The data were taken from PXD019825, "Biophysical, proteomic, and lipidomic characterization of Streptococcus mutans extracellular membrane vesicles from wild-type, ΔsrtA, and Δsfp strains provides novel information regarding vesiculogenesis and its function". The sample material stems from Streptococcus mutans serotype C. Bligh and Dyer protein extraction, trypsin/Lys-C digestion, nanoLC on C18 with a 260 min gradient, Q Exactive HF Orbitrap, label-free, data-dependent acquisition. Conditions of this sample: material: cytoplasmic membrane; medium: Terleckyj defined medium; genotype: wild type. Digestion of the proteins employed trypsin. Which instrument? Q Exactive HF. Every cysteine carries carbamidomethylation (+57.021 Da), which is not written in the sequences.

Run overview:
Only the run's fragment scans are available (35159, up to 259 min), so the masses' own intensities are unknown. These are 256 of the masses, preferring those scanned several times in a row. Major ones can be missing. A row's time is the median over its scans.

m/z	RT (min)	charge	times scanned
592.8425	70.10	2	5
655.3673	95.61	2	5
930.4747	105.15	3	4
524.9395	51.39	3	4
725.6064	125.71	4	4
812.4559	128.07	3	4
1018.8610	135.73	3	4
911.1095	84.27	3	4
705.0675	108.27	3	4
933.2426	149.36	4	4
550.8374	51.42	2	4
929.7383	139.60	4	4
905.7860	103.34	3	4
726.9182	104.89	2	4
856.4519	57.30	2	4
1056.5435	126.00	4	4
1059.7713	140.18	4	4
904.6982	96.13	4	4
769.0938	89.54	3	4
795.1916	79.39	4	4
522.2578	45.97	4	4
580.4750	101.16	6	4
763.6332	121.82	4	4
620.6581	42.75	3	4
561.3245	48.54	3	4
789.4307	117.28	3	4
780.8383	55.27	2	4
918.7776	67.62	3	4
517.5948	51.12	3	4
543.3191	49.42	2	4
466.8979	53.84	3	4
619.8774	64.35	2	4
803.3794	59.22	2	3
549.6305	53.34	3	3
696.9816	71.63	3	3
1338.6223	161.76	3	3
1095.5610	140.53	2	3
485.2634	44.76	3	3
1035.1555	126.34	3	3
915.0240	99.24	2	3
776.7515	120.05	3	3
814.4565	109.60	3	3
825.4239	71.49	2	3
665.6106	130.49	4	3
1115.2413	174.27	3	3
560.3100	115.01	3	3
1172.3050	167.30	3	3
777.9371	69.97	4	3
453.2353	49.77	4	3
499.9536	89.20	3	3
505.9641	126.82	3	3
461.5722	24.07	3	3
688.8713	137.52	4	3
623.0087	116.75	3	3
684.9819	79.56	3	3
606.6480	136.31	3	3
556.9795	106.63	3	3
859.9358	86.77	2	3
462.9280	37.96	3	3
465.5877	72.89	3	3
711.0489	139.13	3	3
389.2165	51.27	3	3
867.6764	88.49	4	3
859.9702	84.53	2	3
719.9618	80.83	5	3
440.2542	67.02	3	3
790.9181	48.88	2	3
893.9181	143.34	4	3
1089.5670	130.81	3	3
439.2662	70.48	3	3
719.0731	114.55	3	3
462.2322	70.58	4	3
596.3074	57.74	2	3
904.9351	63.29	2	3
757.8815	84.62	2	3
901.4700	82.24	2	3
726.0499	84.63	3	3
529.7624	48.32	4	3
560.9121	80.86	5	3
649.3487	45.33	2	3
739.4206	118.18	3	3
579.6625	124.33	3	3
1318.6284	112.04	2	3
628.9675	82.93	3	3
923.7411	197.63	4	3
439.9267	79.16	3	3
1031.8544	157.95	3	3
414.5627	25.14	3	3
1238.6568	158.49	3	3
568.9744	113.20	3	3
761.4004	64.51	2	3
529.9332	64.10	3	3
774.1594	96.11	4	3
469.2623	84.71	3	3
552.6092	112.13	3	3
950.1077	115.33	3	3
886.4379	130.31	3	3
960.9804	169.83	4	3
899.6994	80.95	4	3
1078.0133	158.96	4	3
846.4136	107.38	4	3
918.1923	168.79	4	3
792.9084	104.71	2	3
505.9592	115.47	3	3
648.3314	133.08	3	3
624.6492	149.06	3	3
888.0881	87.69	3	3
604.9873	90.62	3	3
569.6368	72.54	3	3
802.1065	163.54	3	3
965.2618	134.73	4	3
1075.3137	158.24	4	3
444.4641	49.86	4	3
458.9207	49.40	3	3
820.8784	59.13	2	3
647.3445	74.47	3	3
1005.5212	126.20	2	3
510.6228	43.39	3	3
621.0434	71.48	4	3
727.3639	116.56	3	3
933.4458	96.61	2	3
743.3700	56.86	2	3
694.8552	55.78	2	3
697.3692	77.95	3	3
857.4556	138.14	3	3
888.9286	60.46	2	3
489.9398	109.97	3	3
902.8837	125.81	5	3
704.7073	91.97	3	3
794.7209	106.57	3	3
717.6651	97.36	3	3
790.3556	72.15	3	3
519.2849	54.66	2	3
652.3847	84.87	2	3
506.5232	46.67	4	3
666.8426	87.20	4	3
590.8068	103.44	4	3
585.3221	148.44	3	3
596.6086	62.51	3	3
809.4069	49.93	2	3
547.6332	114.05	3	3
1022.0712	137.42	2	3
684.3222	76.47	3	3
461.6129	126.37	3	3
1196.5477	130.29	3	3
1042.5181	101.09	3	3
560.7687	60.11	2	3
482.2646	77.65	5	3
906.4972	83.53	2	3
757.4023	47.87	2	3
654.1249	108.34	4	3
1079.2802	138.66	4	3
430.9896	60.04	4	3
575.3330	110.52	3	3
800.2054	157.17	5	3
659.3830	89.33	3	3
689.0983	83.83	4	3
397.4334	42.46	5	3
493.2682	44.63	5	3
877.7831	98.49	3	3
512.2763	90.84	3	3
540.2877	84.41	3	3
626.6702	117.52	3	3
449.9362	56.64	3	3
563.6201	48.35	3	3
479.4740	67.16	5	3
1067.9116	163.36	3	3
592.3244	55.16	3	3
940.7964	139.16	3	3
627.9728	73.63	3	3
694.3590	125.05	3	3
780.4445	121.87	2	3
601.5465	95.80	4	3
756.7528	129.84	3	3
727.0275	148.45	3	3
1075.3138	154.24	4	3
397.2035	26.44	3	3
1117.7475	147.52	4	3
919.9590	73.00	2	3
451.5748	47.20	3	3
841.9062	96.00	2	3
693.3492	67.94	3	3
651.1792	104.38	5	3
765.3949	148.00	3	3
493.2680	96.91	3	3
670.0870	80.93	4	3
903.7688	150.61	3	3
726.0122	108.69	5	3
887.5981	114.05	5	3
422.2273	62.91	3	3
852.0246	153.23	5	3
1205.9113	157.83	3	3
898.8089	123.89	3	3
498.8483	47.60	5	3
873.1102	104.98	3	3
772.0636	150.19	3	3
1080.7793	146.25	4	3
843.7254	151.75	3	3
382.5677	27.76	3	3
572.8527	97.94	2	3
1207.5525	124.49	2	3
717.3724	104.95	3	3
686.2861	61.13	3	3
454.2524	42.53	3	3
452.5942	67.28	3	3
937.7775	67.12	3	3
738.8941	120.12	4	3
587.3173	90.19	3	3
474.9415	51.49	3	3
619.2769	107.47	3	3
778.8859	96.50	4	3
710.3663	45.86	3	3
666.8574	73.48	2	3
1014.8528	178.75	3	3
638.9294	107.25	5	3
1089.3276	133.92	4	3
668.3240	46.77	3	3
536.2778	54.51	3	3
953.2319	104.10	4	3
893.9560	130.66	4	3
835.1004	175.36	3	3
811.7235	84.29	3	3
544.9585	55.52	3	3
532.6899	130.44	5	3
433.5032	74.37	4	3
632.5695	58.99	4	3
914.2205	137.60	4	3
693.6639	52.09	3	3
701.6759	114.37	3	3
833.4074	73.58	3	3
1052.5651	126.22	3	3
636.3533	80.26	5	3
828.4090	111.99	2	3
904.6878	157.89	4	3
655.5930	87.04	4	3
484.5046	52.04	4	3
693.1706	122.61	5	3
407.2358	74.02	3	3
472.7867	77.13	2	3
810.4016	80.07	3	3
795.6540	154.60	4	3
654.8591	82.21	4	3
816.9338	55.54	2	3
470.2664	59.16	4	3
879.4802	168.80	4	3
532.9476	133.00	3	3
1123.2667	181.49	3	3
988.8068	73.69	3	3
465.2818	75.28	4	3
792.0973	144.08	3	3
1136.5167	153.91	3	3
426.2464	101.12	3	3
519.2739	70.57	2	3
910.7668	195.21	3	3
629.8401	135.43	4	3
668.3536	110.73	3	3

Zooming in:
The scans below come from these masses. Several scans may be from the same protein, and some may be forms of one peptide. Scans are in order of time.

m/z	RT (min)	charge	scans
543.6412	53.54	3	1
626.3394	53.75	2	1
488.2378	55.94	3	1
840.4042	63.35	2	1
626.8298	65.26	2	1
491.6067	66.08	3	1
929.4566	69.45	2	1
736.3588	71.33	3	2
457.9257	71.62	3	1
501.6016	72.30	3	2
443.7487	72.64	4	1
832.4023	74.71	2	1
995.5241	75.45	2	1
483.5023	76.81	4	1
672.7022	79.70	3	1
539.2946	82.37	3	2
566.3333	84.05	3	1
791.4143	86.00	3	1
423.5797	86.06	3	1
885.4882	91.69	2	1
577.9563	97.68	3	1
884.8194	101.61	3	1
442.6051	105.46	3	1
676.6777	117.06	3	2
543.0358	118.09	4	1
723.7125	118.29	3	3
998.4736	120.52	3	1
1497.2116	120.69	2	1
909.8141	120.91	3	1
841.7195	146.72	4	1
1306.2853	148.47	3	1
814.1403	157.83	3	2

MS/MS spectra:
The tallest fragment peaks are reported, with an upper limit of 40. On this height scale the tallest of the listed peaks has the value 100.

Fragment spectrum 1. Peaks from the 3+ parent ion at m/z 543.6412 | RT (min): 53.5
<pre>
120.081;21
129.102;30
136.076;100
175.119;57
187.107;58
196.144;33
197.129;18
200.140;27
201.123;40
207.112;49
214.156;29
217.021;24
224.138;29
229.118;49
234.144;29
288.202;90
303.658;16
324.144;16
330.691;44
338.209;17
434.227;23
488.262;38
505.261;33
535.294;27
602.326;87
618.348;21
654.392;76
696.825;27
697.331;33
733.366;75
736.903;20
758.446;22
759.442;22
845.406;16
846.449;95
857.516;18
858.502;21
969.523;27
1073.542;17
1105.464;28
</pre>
Possible sequences: {"RVLGLDLSDESLRR": "probable, 90%"}
Assignments:
ion	m/z
b2-NH3++	120.081
y1	175.119
y5++	330.691
y8++	488.262
y10++	602.326
b6	654.392
y13++	736.903
y7-NH3	845.406
b9	969.523

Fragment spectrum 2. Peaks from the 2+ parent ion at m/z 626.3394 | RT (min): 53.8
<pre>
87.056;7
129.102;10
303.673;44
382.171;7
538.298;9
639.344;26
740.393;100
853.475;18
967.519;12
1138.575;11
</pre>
Possible sequences: {"LGNNITTYISR": "confident, 99%"}
Assignments:
ion	m/z
imm. N	87.056
b4-NH3	382.171
y4	538.298
y5	639.344
y6	740.393
y7	853.475
y8	967.519
y10	1138.575

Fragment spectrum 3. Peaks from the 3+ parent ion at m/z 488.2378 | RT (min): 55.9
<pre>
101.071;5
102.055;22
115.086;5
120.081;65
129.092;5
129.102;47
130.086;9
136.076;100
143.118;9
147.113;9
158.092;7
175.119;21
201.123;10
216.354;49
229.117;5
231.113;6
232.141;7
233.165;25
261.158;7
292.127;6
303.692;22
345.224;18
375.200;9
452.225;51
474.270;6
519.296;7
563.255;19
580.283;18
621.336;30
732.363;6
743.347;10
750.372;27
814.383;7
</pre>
Possible sequences: {"FIDSSVAYQGYGR": "confident, 99%"}
Assignments:
ion	m/z
imm. Q	101.071
imm. F	120.081
imm. Y	136.076
y1-NH3	158.092
y1	175.119
int ID-CO	201.123
int ID	229.117
y2	232.141
a2	233.165
b2	261.158
int YQ	292.127
y4	452.225
y5-NH3	563.255
y5	580.283
y6	743.347
y7	814.383

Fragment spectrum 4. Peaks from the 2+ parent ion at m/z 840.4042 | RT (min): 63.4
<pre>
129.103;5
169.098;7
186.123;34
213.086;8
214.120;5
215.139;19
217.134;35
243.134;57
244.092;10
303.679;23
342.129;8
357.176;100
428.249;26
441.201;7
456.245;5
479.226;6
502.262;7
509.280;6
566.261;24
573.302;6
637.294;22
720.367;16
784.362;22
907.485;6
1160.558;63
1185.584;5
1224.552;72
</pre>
Possible sequences: {"LENVPDEVFASGAM[Oxidation]GK": "probable, 90%"}
Assignments:
ion	m/z
y1-H2O	129.103
y2-H2O	186.123
int PD	213.086
int NV	214.120
a2	215.139
b2	243.134
int EN	244.092
int PDE	342.129
b3	357.176
a4	428.249
b4	456.245
y5	479.226
y6-CH4SO	502.262
y6	566.261
y7	637.294
y8-CH4SO	720.367
y8	784.362
y12-CH4SO	1160.558
y12	1224.552

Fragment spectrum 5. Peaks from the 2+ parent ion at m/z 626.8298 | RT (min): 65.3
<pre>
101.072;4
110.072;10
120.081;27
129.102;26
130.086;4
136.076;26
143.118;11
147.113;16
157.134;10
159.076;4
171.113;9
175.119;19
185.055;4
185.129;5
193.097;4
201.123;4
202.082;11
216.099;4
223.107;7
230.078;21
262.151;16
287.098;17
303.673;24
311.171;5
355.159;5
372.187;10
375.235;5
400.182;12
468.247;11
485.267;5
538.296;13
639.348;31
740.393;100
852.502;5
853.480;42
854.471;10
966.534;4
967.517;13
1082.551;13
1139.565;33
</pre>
Relative to scan 2, the neutral mass is about 0.98 Da heavier. Recurring here: scan 2's y4, y5, y6, y7 and y8. Moved by the same mass: that scan's y10 to 1139.565.
Possible sequences: {"LGN[Deamidated]NITTYISR": "probable, 90%", "LGNN[Deamidated]ITTYISR": "unlikely, 10%"}
Assignments under the best match:
ion	m/z
imm. Y	136.076
a2	143.118
b2	171.113
y1	175.119
int IS	201.123
int N[Deamidated]N-CO	202.082
int N[Deamidated]N	230.078
y2	262.151
int GN[Deamidated]N	287.098
y5-H2O++	311.171
a4	372.187
y3	375.235
b4	400.182
y4	538.296
y5	639.348
y6	740.393
y7	853.480
y8	967.517
y9	1082.551
y10	1139.565

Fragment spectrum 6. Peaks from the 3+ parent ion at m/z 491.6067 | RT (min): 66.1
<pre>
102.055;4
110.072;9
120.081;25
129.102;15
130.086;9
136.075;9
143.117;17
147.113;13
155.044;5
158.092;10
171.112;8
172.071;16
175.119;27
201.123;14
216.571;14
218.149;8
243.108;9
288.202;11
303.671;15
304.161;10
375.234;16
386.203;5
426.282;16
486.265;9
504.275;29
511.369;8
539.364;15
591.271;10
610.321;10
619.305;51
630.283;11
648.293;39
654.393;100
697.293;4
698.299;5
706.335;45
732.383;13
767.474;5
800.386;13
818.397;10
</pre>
Possible sequences: {"RVLGLDLSDESLR": "confident, 99%"}
Assignments:
ion	m/z
imm. E	102.055
b2-NH3++	120.081
int LG-CO	143.117
y1-NH3	158.092
int LG	171.112
y1	175.119
int LS	201.123
y2	288.202
y3	375.234
b4	426.282
y4-H2O	486.265
y4	504.275
a5	511.369
b5	539.364
y5	619.305
b6	654.393
y6	706.335
b7	767.474
Probably mixed in: GNALMGIGIGTGEER, 3+, precursor 492.25. Ions: b2 172.071, b3 243.108, y2 304.161, y5 591.271, y6 648.293, y8 818.397

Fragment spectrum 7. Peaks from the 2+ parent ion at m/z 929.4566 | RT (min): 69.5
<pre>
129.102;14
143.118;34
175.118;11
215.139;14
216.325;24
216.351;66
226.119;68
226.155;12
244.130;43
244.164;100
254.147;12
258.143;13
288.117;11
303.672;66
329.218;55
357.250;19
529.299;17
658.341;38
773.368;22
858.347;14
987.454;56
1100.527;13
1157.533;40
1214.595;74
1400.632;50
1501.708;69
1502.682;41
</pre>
Possible sequences: {"VSGITGEGGIDVDEGDIPK": "confident, 99%"}
Assignments:
ion	m/z
y1-H2O	129.102
int IT	215.139
b3-H2O	226.119
y2-H2O	226.155
b3	244.130
y2	244.164
int SGI	258.143
int TGE	288.117
y3	357.250
y5	529.299
y6	658.341
y7	773.368
y9	987.454
y10	1100.527
y12	1214.595
y14	1400.632
y15	1501.708

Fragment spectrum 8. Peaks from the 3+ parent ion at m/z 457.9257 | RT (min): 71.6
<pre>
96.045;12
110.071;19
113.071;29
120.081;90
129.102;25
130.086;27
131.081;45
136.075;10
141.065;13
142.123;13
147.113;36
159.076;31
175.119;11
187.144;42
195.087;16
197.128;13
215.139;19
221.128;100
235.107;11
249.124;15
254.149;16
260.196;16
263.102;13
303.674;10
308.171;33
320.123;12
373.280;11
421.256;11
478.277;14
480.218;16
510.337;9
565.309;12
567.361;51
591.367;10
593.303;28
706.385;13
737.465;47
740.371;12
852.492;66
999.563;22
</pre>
Possible sequences: {"GTLTFN[Deamidated]GIGHIIK": "confident, 99%"}
Assignments:
ion	m/z
imm. H	110.071
imm. F	120.081
y1-H2O	129.102
y1-NH3	130.086
a2	131.081
b2-H2O	141.065
y1	147.113
b2	159.076
y3++	187.144
int GH	195.087
int TL-H2O	197.128
int TL	215.139
int TF-CO	221.128
int FN[Deamidated]-CO	235.107
int TF	249.124
b3-H2O	254.149
y2	260.196
int FN[Deamidated]	263.102
int IGH	308.171
int FN[Deamidated]G	320.123
y3	373.280
int IGHI	421.256
y4	510.337
y5	567.361
y7	737.465
y8	852.492
y9	999.563

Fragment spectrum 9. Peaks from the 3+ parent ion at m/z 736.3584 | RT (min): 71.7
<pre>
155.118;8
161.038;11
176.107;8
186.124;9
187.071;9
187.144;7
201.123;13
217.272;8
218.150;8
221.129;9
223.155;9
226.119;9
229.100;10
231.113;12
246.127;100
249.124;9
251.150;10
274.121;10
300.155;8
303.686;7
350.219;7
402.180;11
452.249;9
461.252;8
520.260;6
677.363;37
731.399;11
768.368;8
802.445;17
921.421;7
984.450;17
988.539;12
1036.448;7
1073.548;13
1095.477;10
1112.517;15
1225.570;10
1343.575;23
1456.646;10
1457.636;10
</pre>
Possible sequences: {"CIQVLHIGSYDDEPQSFAK": "probable, 90%"}
Assignments:
ion	m/z
y2-NH3	201.123
y2	218.150
int LH-CO	223.155
int PQ	226.119
a2	246.127
int LH	251.150
b2	274.121
int VLH	350.219
b3	402.180
y4	452.249
b8++	461.252
y6	677.363
y8	921.421
y9	1036.448
y12	1343.575
y13	1456.646

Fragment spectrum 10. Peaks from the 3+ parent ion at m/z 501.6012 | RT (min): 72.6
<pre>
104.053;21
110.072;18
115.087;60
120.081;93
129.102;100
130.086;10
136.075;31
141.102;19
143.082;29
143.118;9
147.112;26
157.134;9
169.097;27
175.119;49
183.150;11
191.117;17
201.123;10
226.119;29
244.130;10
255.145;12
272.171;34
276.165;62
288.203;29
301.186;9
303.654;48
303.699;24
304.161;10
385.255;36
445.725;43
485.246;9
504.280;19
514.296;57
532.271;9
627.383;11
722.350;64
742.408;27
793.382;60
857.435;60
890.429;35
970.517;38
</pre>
Possible sequences: {"AAFDKIDDLELPR": "confident, 99%"}
Assignments:
ion	m/z
a2	115.087
imm. F	120.081
b2	143.082
y1	175.119
y2-NH3	255.145
y2	272.171
y3	385.255
int FDKI	504.280
y4	514.296
y5	627.383
y6	742.408
y7	857.435
y8	970.517

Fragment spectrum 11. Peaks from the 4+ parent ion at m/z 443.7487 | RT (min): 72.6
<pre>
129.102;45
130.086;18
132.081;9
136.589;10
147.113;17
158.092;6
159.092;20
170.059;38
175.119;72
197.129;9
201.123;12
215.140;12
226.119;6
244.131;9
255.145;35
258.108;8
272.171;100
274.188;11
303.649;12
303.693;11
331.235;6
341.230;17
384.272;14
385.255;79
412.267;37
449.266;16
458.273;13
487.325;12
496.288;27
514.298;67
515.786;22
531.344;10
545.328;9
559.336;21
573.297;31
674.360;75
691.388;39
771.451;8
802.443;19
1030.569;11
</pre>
Relative to scan 10, the neutral mass is about 269.18 Da heavier. The peaks in common include that scan's y1, y2, y3 and y4. Moved by the same mass: scan 10's b2 to 412.267 (b4 here).
Possible sequences: {"RLAAFDKIDDLELPR": "confident, 99%"}
Assignments:
ion	m/z
y2++	136.589
y1-NH3	158.092
y1	175.119
int DK	244.131
y2-NH3	255.145
y2	272.171
b3	341.230
a4	384.272
y3	385.255
b4	412.267
b8-H2O++	449.266
b8++	458.273
y4-H2O	496.288
y4	514.298
b9++	515.786
b5	559.336
b10++	573.297
b6	674.360
b9	1030.569

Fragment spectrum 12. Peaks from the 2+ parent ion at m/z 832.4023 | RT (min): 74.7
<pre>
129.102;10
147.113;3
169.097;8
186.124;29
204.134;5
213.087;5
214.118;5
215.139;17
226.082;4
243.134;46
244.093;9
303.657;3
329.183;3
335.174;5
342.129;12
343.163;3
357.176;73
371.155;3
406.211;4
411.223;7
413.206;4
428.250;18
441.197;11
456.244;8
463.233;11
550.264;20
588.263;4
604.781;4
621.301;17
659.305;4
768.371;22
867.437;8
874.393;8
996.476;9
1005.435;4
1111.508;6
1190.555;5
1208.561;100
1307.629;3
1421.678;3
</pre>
Relative to scan 4, this peptide measures about 16.00 Da lighter. The peaks in common include scan 4's b2, b3 and b4. Moved by the same mass: scan 4's y5 to 463.233, y6 to 550.264, y7 to 621.301, y8 to 768.371, y12 to 1208.561.
Possible sequences: {"LENVPDEVFASGAMGK": "confident, 99%"}
Assignments:
ion	m/z
y1-H2O	129.102
y1	147.113
y2-H2O	186.124
y2	204.134
int PD	213.087
int NV	214.118
a2	215.139
int EN-H2O	226.082
b2	243.134
int EN	244.093
a3	329.183
y3	335.174
int PDE	342.129
int ENV	343.163
b3	357.176
y4	406.211
a4	428.250
int VPDE	441.197
b4	456.244
y5	463.233
y6	550.264
int PDEVF	588.263
y12++	604.781
y7	621.301
int PDEVFA	659.305
y8	768.371
y9	867.437
y10	996.476
y11	1111.508
y12-H2O	1190.555
y12	1208.561
y13	1307.629
y14	1421.678

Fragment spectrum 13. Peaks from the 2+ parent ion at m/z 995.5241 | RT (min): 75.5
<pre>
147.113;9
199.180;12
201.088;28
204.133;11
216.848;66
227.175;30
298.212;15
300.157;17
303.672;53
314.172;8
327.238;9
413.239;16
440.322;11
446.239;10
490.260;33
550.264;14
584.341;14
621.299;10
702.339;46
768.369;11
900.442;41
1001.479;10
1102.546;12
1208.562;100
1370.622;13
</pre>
Compared with scan 12, the neutral mass is about 326.24 Da heavier. The peaks in common include that scan's y1, y2, y6, y7, y8 and y12.
Possible sequences: {"VVKLENVPDEVFASGAMGK": "probable, 90%"}
Assignments:
ion	m/z
y1	147.113
y2	204.133
b3	327.238
b4	440.322
y6	550.264
y7	621.299
y14-H2O++	702.339
y8	768.369
y12	1208.562

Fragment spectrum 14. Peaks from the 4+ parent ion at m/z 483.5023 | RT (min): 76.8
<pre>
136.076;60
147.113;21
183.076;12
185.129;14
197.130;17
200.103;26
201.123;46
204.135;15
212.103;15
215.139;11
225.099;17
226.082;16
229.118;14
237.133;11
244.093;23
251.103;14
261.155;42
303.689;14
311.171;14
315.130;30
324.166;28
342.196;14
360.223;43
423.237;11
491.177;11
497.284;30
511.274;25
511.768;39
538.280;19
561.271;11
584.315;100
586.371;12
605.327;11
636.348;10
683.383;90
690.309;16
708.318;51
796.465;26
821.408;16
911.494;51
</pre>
Possible sequences: {"AKDYTELAQDIVSHVGGK": "confident, 99%"}
Assignments:
ion	m/z
imm. Y	136.076
y1	147.113
int LA	185.129
int AQ	200.103
int DI-CO	201.123
y2	204.135
int SH	225.099
int DI	229.118
int HV	237.133
int QD	244.093
y3	261.155
int AQD	315.130
int VSH	324.166
y7++	342.196
y4	360.223
int VSHV	423.237
y5	497.284
y10-H2O++	511.274
y10-NH3++	511.768
b5-H2O	561.271
y6	584.315
y7	683.383
b6-H2O	690.309
b6	708.318
y8	796.465
b7	821.408
y9	911.494

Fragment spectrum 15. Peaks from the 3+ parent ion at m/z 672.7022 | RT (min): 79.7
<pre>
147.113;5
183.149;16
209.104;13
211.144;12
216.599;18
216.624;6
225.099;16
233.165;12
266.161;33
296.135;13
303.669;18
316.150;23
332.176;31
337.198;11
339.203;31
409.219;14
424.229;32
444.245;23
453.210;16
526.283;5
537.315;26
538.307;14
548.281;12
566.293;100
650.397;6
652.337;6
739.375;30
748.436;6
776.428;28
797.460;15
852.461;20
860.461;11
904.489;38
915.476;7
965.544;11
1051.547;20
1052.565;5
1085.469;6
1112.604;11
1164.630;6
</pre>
Possible sequences: {"HSEVLPLQFLISAHKPEA": "confident, 99%"}
Assignments:
ion	m/z
int LP-CO	183.149
int AH	209.104
int LP	211.144
b2	225.099
int HK	266.161
int SAH	296.135
y3	316.150
b6++	332.176
int AHK	337.198
int PLQ	339.203
int ISAH	409.219
int SAHK	424.229
y4	444.245
b4	453.210
b9++	526.283
b5-H2O	548.281
b5	566.293
y6	652.337
y7	739.375
a7	748.436
b7	776.428
y8	852.461
b8	904.489
y9	965.544
b9	1051.547
y10	1112.604
b10	1164.630

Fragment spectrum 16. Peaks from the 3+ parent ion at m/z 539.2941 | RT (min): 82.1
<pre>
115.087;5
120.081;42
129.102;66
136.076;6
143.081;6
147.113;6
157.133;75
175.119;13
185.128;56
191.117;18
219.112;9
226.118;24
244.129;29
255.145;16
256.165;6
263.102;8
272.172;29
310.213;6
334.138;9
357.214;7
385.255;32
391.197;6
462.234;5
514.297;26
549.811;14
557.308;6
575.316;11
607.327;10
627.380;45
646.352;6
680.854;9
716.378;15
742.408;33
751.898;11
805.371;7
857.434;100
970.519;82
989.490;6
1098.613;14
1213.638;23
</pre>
Compared with scan 10, the neutral mass is about 113.08 Da heavier. Recurring here: scan 10's y1, y2, y3, y4, y5, y6, y7 and y8. Moved by the same mass: scan 10's b2 to 256.165 (b3 here).
Possible sequences: {"LAAFDKIDDLELPR": "confident, 99%"}
Assignments:
ion	m/z
int AA-CO	115.087
imm. F	120.081
int AA	143.081
a2	157.133
y1	175.119
b2	185.128
int AF-CO	191.117
int AF	219.112
int DK	244.129
y2-NH3	255.145
b3	256.165
int FD	263.102
y2	272.172
int AFD	334.138
int DKI	357.214
y3	385.255
int FDK	391.197
int AFDK	462.234
y4	514.297
y9++	549.811
y10++	607.327
y5	627.380
b6	646.352
y11++	680.854
y12++	716.378
y6	742.408
y13++	751.898
y7	857.434
y8	970.519
b9	989.490
y9	1098.613
y10	1213.638

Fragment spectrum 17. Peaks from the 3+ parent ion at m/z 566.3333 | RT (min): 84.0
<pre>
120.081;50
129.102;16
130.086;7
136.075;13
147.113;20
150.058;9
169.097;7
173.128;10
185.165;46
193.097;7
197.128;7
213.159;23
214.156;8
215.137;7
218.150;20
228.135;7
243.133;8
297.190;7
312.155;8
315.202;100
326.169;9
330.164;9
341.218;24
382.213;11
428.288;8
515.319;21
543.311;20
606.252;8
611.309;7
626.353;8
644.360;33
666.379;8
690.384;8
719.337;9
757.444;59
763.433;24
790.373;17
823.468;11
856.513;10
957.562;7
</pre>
Possible sequences: {"LVQLGTQTVLESLPAK": "confident, 99%"}
Assignments:
ion	m/z
y1-H2O	129.102
y1-NH3	130.086
y1	147.113
int PA	169.097
a2	185.165
b2	213.159
int LE-CO	215.137
y2	218.150
int VQ	228.135
int LE	243.133
y3-H2O	297.190
int LES-H2O	312.155
y3	315.202
int LES	330.164
b3	341.218
y4	428.288
y5	515.319
y10++	543.311
y6-H2O	626.353
y6	644.360
y7	757.444
b8-H2O	823.468
y8	856.513
y9	957.562
Probably mixed in: KSSMGDLAFPTFSLAK, 3+, precursor 567.29. Ions: b6 606.252, y6 666.379, b7 719.337, y7 763.433, b8 790.373

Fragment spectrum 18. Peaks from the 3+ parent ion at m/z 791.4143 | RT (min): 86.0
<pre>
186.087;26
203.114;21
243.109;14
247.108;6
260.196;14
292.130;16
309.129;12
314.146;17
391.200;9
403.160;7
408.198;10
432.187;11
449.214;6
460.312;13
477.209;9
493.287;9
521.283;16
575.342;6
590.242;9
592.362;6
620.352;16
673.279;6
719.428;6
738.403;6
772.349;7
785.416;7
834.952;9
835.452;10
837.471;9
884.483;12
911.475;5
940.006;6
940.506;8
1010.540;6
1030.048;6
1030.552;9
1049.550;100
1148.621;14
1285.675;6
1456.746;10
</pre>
Possible sequences: {"AGGQYQVVIGNHVPDVYDTVLK": "confident, 99%"}
Assignments:
ion	m/z
b3	186.087
int GGQ	243.109
y2	260.196
int QY	292.130
int GNH	309.129
b4	314.146
int YQV	391.200
int GNHV	408.198
a5	449.214
y4	460.312
b5	477.209
y5	575.342
int PDVYD	590.242
y6	738.403
y14++	785.416
y15++	834.952
y15++ 13C	835.452
y7	837.471
y16++	884.483
y17-NH3++	940.006
y17-NH3++ 13C	940.506
y18++	1030.048
y18++ 13C	1030.552
y9	1049.550
y10	1148.621
y11	1285.675
y13	1456.746

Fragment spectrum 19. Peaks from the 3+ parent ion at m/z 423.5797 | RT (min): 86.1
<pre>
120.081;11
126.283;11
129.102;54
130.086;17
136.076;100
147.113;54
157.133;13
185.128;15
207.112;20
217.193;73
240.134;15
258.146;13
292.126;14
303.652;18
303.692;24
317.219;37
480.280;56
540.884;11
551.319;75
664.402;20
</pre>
Possible sequences: {"VSALYALAYGIK": "confident, 99%"}
Assignments:
ion	m/z
y1-H2O	129.102
y1-NH3	130.086
imm. Y	136.076
y1	147.113
int AL-CO	157.133
int AL	185.128
b3-H2O	240.134
b3	258.146
y3	317.219
y4	480.280
y5	551.319
y6	664.402

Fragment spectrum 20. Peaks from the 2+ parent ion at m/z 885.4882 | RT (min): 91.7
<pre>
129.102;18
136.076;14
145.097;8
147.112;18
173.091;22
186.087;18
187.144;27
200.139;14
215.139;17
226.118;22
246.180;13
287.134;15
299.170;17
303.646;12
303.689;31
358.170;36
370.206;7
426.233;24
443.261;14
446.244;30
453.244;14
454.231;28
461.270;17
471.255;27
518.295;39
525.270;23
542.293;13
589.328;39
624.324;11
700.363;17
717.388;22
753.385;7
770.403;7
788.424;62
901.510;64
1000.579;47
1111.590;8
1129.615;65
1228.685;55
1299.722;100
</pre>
Possible sequences: {"ATANIAVEVLAQAGSQVK": "confident, 99%"}
Assignments:
ion	m/z
y1-H2O	129.102
a2	145.097
y1	147.112
b2	173.091
int AN	186.087
b3-H2O	226.118
y2	246.180
int TAN	287.134
int ANI	299.170
b4	358.170
int ANIA	370.206
y4-H2O	443.261
b5-H2O	453.244
b5-NH3	454.231
y4	461.270
b5	471.255
y5	518.295
b6-NH3	525.270
b6	542.293
y6	589.328
y7-NH3	700.363
y7	717.388
b8	770.403
y8	788.424
y9	901.510
y10	1000.579
y11	1129.615
y12	1228.685
y13	1299.722

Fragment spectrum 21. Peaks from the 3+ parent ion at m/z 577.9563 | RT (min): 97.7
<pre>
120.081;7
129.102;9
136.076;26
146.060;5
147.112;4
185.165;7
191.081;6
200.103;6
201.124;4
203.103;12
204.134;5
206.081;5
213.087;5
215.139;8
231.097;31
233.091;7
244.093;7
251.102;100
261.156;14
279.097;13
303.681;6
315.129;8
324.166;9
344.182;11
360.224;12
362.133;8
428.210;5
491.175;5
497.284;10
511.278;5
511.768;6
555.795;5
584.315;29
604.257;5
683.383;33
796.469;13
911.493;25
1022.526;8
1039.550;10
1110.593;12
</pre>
Relative to scan 14, the neutral mass is about 199.13 Da lighter. The peaks in common include scan 14's y2, y3, y4, y5, y6, y7, y8 and y9.
Possible sequences: {"DYTELAQDIVSHVGGK": "confident, 99%"}
Assignments:
ion	m/z
y1-H2O	129.102
imm. Y	136.076
y1	147.112
int AQ	200.103
int TE-CO	203.103
y2	204.134
int TE-H2O	213.087
int TE	231.097
int QD	244.093
a2	251.102
y3	261.156
b2	279.097
int AQD	315.129
int VSH	324.166
int TEL	344.182
y4	360.224
b3-H2O	362.133
int LAQD	428.210
b4-H2O	491.175
y5	497.284
y10-H2O++	511.278
y10-NH3++	511.768
y11++	555.795
y6	584.315
b5-H2O	604.257
y7	683.383
y8	796.469
y9	911.493
y10-NH3	1022.526
y10	1039.550
y11	1110.593

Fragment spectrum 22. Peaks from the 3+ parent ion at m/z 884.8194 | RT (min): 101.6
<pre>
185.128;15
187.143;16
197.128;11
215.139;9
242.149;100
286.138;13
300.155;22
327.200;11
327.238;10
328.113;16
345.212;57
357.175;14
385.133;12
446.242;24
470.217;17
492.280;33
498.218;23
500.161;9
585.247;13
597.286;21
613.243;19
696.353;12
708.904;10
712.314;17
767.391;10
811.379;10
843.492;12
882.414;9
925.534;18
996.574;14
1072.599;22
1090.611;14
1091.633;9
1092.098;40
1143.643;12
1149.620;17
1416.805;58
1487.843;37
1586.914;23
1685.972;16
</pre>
Possible sequences: {"GIAIDPDDGIVVAPTKGEVTLVFPTK": "probable, 90%"}
Assignments:
ion	m/z
int IA	185.128
int TL-CO	187.143
int TL-H2O	197.128
int TL	215.139
b3	242.149
int DGI	286.138
int AID	300.155
y3-H2O	327.200
int DPD	328.113
y3	345.212
int PDDG	385.133
y4	492.280
int PDDGI	498.218
int PDDGIV	597.286
y13++	708.904
y16++	843.492
y10-H2O	1072.599
y10	1090.611
y21++	1092.098
y22++	1149.620
y13	1416.805
y14	1487.843
y15	1586.914
y16	1685.972

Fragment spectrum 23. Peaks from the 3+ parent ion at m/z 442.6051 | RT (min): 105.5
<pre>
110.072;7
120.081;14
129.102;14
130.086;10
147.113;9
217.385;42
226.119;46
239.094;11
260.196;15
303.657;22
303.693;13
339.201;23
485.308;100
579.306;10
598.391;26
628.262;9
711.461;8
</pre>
Possible sequences: {"TTVLEAILPQLK": "probable, 90%"}
Assignments:
ion	m/z
y1-H2O	129.102
y1-NH3	130.086
y1	147.113
int PQ	226.119
y2	260.196
int LPQ	339.201
y4	485.308
y5	598.391

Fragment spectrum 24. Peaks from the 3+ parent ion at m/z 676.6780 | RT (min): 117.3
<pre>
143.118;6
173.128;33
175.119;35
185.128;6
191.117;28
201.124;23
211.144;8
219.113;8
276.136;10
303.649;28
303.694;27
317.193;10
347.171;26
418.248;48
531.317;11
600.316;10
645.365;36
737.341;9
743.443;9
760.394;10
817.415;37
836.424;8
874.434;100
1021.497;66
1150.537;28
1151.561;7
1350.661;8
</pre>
Possible sequences: {"AFQALFSLEFGGDNLTAAR": "confident, 99%"}
Assignments:
ion	m/z
int SL-CO	173.128
y1	175.119
int AL	185.128
a2	191.117
int SL	201.124
b2	219.113
int FQ	276.136
y3	317.193
b3	347.171
y6	645.365
y7	760.394
y8	817.415
y9	874.434
y10	1021.497
y11	1150.537
y13	1350.661

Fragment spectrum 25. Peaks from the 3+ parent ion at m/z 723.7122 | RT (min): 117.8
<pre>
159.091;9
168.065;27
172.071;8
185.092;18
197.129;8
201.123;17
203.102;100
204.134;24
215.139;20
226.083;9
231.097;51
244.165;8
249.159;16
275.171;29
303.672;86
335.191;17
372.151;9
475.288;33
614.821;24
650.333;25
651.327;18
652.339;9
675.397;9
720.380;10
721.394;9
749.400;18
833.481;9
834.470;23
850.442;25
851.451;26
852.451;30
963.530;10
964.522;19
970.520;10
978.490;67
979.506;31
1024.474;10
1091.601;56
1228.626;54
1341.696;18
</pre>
Possible sequences: {"TENGAEILIHIGMDTVSLAGK": "probable, 90%"}
Assignments:
ion	m/z
int NG	172.071
int TV	201.123
a2	203.102
y2	204.134
b2	231.097
y3	275.171
int ENGA	372.151
y5	475.288
y12++	614.821
y7	675.397
y10	978.490
y12	1228.626
y13	1341.696
Probably mixed in: KLYDSILLSGILTVTDVSTK, 3+, precursor 722.75. Ions: y3 335.191, y6 650.333, y7 749.400, y9 963.530

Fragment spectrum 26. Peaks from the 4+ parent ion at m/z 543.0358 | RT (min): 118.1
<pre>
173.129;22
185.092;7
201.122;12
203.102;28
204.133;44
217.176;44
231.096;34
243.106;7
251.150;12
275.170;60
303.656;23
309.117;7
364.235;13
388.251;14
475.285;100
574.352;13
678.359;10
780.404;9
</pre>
The same neutral mass as scan 25, at another charge and at about the same time. The peaks in common include that scan's b2, y2, y3 and y5.
Possible sequences: {"TENGAEILIHIGMDTVSLAGK": "probable, 90%"}
Assignments:
ion	m/z
int TV-CO	173.129
int TV	201.122
a2	203.102
y2	204.133
b2	231.096
int NGA	243.106
int IH	251.150
y3	275.170
int LIH	364.235
y4	388.251
y5	475.285
y6	574.352

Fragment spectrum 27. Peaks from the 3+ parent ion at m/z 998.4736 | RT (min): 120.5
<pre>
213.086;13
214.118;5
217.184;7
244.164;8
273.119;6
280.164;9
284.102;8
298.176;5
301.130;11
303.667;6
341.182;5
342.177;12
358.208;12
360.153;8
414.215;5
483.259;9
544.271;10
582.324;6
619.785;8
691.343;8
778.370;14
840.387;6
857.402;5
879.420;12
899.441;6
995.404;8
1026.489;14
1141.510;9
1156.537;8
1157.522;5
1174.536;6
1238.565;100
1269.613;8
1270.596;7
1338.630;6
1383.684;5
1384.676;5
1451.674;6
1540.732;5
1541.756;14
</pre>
Possible sequences: {"WNLGDGTITESPISANVPDFTSFGENPK": "confident, 99%"}
Assignments:
ion	m/z
int PD	213.086
int NV	214.118
y2	244.164
int SAN	273.119
int SPI-H2O	280.164
b2-NH3	284.102
int SPI	298.176
b2	301.130
y3-NH3	341.182
y3	358.208
int PDF	360.153
b3	414.215
int PISAN	483.259
y5	544.271
int PISANV	582.324
y11++	619.785
y6	691.343
y7	778.370
b8-NH3	840.387
b8	857.402
y8	879.420
y9	1026.489
y10	1141.510
b11-H2O	1156.537
b11-NH3	1157.522
b11	1174.536
y11	1238.565
y26-NH3++	1338.630
b13	1384.676
y13	1451.674

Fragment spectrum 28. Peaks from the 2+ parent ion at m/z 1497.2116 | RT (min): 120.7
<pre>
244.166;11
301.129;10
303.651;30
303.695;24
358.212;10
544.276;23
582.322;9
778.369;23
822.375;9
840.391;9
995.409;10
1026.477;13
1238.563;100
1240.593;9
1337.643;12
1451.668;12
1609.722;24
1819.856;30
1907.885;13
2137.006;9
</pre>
Same neutral mass as scan 27, in a different charge state and at about the same time. Recurring here: scan 27's b2, y2, y3, y5, y7, y9, y11 and y13.
Possible sequences: {"WNLGDGTITESPISANVPDFTSFGENPK": "probable, 90%"}
Assignments:
ion	m/z
y2	244.166
b2	301.129
y3	358.212
y5	544.276
int PISANV	582.322
y7	778.369
b8-NH3	840.391
y9	1026.477
y11	1238.563
y12	1337.643
y13	1451.668
y15	1609.722
y17	1819.856
y20	2137.006

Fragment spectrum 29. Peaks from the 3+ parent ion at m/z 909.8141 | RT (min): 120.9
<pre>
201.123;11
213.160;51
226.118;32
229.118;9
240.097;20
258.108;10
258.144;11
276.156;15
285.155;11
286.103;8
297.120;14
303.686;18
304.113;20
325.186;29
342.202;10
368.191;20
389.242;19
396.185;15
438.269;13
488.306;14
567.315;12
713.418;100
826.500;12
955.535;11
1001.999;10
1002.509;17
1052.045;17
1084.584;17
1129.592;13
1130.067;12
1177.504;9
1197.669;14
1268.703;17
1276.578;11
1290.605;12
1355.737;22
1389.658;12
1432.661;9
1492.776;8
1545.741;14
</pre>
Possible sequences: {"LVEQGVVFTDFHSALEEIPQVIEK": "confident, 99%"}
Assignments:
ion	m/z
int VE-CO	201.123
b2	213.160
int PQ	226.118
int VE	229.118
int EQ-H2O	240.097
int EQ	258.108
y2-H2O	258.144
y2	276.156
int QGV	285.155
int PQV	325.186
b3	342.202
y3	389.242
int IPQV	438.269
y4	488.306
int PQVIE	567.315
y6	713.418
y7	826.500
y8	955.535
y17++	1001.999
y17++ 13C	1002.509
y9	1084.584
y20++	1129.592
y10	1197.669
y11	1268.703
y12	1355.737
y13	1492.776

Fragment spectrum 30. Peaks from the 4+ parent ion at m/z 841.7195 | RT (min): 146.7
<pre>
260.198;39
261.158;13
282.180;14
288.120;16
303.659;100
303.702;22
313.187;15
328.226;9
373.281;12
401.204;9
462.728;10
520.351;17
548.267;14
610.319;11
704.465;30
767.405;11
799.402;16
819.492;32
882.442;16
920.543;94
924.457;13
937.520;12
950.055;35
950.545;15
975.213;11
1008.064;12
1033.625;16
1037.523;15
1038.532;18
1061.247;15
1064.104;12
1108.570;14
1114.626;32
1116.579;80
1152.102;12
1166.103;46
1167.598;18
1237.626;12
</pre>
Possible sequences: {"LAQENPDRIVTIDAARPLEEVITDALFIIK": "probable, 90%"}
Assignments:
ion	m/z
y2	260.198
int LF	261.158
int TDA	288.120
b3	313.187
y3	373.281
int TIDA	401.204
b8++	462.728
y4	520.351
b11-H2O++	610.319
y6	704.465
y7	819.492
y8	920.543
b8	924.457
y17++	950.055
y9	1033.625
b9	1037.523
b9 13C	1038.532
y19++	1064.104
y20++	1114.626
b20++	1116.579
b21++	1166.103

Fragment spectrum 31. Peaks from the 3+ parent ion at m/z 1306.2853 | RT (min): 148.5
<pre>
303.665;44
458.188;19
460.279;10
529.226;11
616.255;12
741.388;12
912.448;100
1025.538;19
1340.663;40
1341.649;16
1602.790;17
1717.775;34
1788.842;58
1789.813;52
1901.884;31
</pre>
Possible sequences: {"LDNDASIDWALGVMNEGNVIADFDSDLIGNGSHAELK as its M+1 isotope": "probable, 85%"}
Assignments:
ion	m/z
b4	458.188
y4	460.279
b5	529.226
b6	616.255
y7	741.388
y9	912.448
y10	1025.538
y13	1340.663
y15	1602.790
y16	1717.775
y17	1788.842
y36++	1901.884

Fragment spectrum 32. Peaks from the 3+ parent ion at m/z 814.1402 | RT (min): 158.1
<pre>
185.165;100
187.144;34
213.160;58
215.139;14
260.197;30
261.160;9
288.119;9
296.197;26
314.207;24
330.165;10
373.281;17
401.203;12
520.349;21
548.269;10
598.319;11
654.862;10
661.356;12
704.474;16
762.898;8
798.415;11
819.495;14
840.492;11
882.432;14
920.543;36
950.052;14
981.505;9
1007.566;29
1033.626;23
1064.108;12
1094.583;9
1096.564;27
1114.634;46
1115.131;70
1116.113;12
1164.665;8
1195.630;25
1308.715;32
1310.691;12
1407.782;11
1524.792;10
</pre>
Against scan 30, this peptide measures about 923.45 Da lighter. The peaks in common include that scan's y4, y6, y7, y8, y9, y17++, y19++ and y20++. Moved by the same mass, divided by the ion's charge: scan 30's b20++ to 654.862 (b12++ here).
Possible sequences: {"IVTIDAARPLEEVITDALFIIK": "confident, 99%"}
Assignments:
ion	m/z
a2	185.165
y3++	187.144
b2	213.160
int TI	215.139
y2	260.197
int LF	261.160
int TDA	288.119
b3-H2O	296.197
b3	314.207
int TID	330.165
y3	373.281
int TIDA	401.203
y4	520.349
b12++	654.862
y6	704.474
y7	819.495
b8	840.492
y8	920.543
y17++	950.052
y18++	1007.566
y9	1033.626
y19++	1064.108
y20++	1114.634
y20++ 13C	1115.131
b12	1308.715
b13	1407.782

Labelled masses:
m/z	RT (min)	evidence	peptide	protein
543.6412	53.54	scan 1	RVLGLDLSDESLRR	Methyltransferase domain-containing protein (Q8DSZ1)
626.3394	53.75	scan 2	LGNNITTYISR	ABC transporter, membrane protein (Q8DW31)
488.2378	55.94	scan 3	FIDSSVAYQGYGR	tmk
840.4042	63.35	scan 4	LENVPDEVFASGAM[Oxidation]GK	bglP
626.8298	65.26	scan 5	LGN[Deamidated]NITTYISR (site uncertain)	ABC transporter, membrane protein (Q8DW31)
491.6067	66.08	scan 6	RVLGLDLSDESLR	Methyltransferase domain-containing protein (Q8DSZ1)
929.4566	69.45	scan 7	VSGITGEGGIDVDEGDIPK	bglP
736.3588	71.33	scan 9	CIQVLHIGSYDDEPQSFAK	GyrI-like small molecule binding domain-containing protein (Q8DT94)
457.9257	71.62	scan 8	GTLTFN[Deamidated]GIGHIIK	ABC transporter, membrane protein (Q8DW31)
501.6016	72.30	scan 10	AAFDKIDDLELPR	ABC transporter, membrane protein (Q8DW31)
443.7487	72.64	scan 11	RLAAFDKIDDLELPR	ABC transporter, membrane protein (Q8DW31)
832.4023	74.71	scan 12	LENVPDEVFASGAMGK	bglP
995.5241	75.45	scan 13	VVKLENVPDEVFASGAMGK	bglP
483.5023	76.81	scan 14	AKDYTELAQDIVSHVGGK	bglP
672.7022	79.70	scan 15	HSEVLPLQFLISAHKPEA	Methyltransferase domain-containing protein (Q8DSZ1)
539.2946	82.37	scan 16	LAAFDKIDDLELPR	ABC transporter, membrane protein (Q8DW31)
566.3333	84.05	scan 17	LVQLGTQTVLESLPAK	ABC transporter, membrane protein (Q8DW31)
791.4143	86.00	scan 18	AGGQYQVVIGNHVPDVYDTVLK	bglP
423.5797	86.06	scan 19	VSALYALAYGIK	GyrI-like small molecule binding domain-containing protein (Q8DT94)
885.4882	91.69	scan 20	ATANIAVEVLAQAGSQVK	ABC transporter, membrane protein (Q8DW31)
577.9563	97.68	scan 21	DYTELAQDIVSHVGGK	bglP
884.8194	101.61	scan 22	GIAIDPDDGIVVAPTKGEVTLVFPTK	bglP
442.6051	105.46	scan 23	TTVLEAILPQLK	tmk
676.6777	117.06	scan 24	AFQALFSLEFGGDNLTAAR	nusB
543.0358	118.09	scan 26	TENGAEILIHIGMDTVSLAGK	bglP
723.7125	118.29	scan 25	TENGAEILIHIGMDTVSLAGK	bglP
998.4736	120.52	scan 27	WNLGDGTITESPISANVPDFTSFGENPK	ABC transporter, membrane protein (Q8DW31)
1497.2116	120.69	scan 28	WNLGDGTITESPISANVPDFTSFGENPK	ABC transporter, membrane protein (Q8DW31)
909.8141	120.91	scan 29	LVEQGVVFTDFHSALEEIPQVIEK	ABC transporter, membrane protein (Q8DW31)
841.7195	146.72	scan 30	LAQENPDRIVTIDAARPLEEVITDALFIIK	tmk
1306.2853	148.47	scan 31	LDNDASIDWALGVMNEGNVIADFDSDLIGNGSHAELK as its M+1 isotope	ABC transporter, membrane protein (Q8DW31)
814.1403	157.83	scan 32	IVTIDAARPLEEVITDALFIIK	tmk

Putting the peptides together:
- Scans 1, 6 and 15: 3 peptides of Methyltransferase domain-containing protein (SMU_1612c, Q8DSZ1). These scans cover residues 77-90 and 261-278 of its 278 residues.
- Scans 2, 5, 8, 10, 11, 16, 17, 20, 27, 28, 29 and 31: 10 peptides of ABC transporter, membrane protein (SMU_248, Q8DW31). These scans cover residues 23-37, 46-113, 196-213, 220-230, 234-270 and 308-320 of its 420 residues.
- Scans 3, 23, 30 and 32: 4 peptides of Thymidylate kinase (tmk, Q8DSU6). These scans cover residues 18-29, 99-111 and 177-206 of its 212 residues.
- Scans 4, 7, 12, 13, 14, 18, 21, 22, 25 and 26: 8 peptides of PTS system sucrose-specific EIIBCA component (bglP, Q8DUF2). These scans cover residues 2-19, 59-99, 506-550 and 557-577 of its 644 residues.
- Scans 9 and 19: 2 peptides of GyrI-like small molecule binding domain-containing protein (SMU_1470c, Q8DT94). These scans cover residues 47-58 and 148-166 of its 210 residues.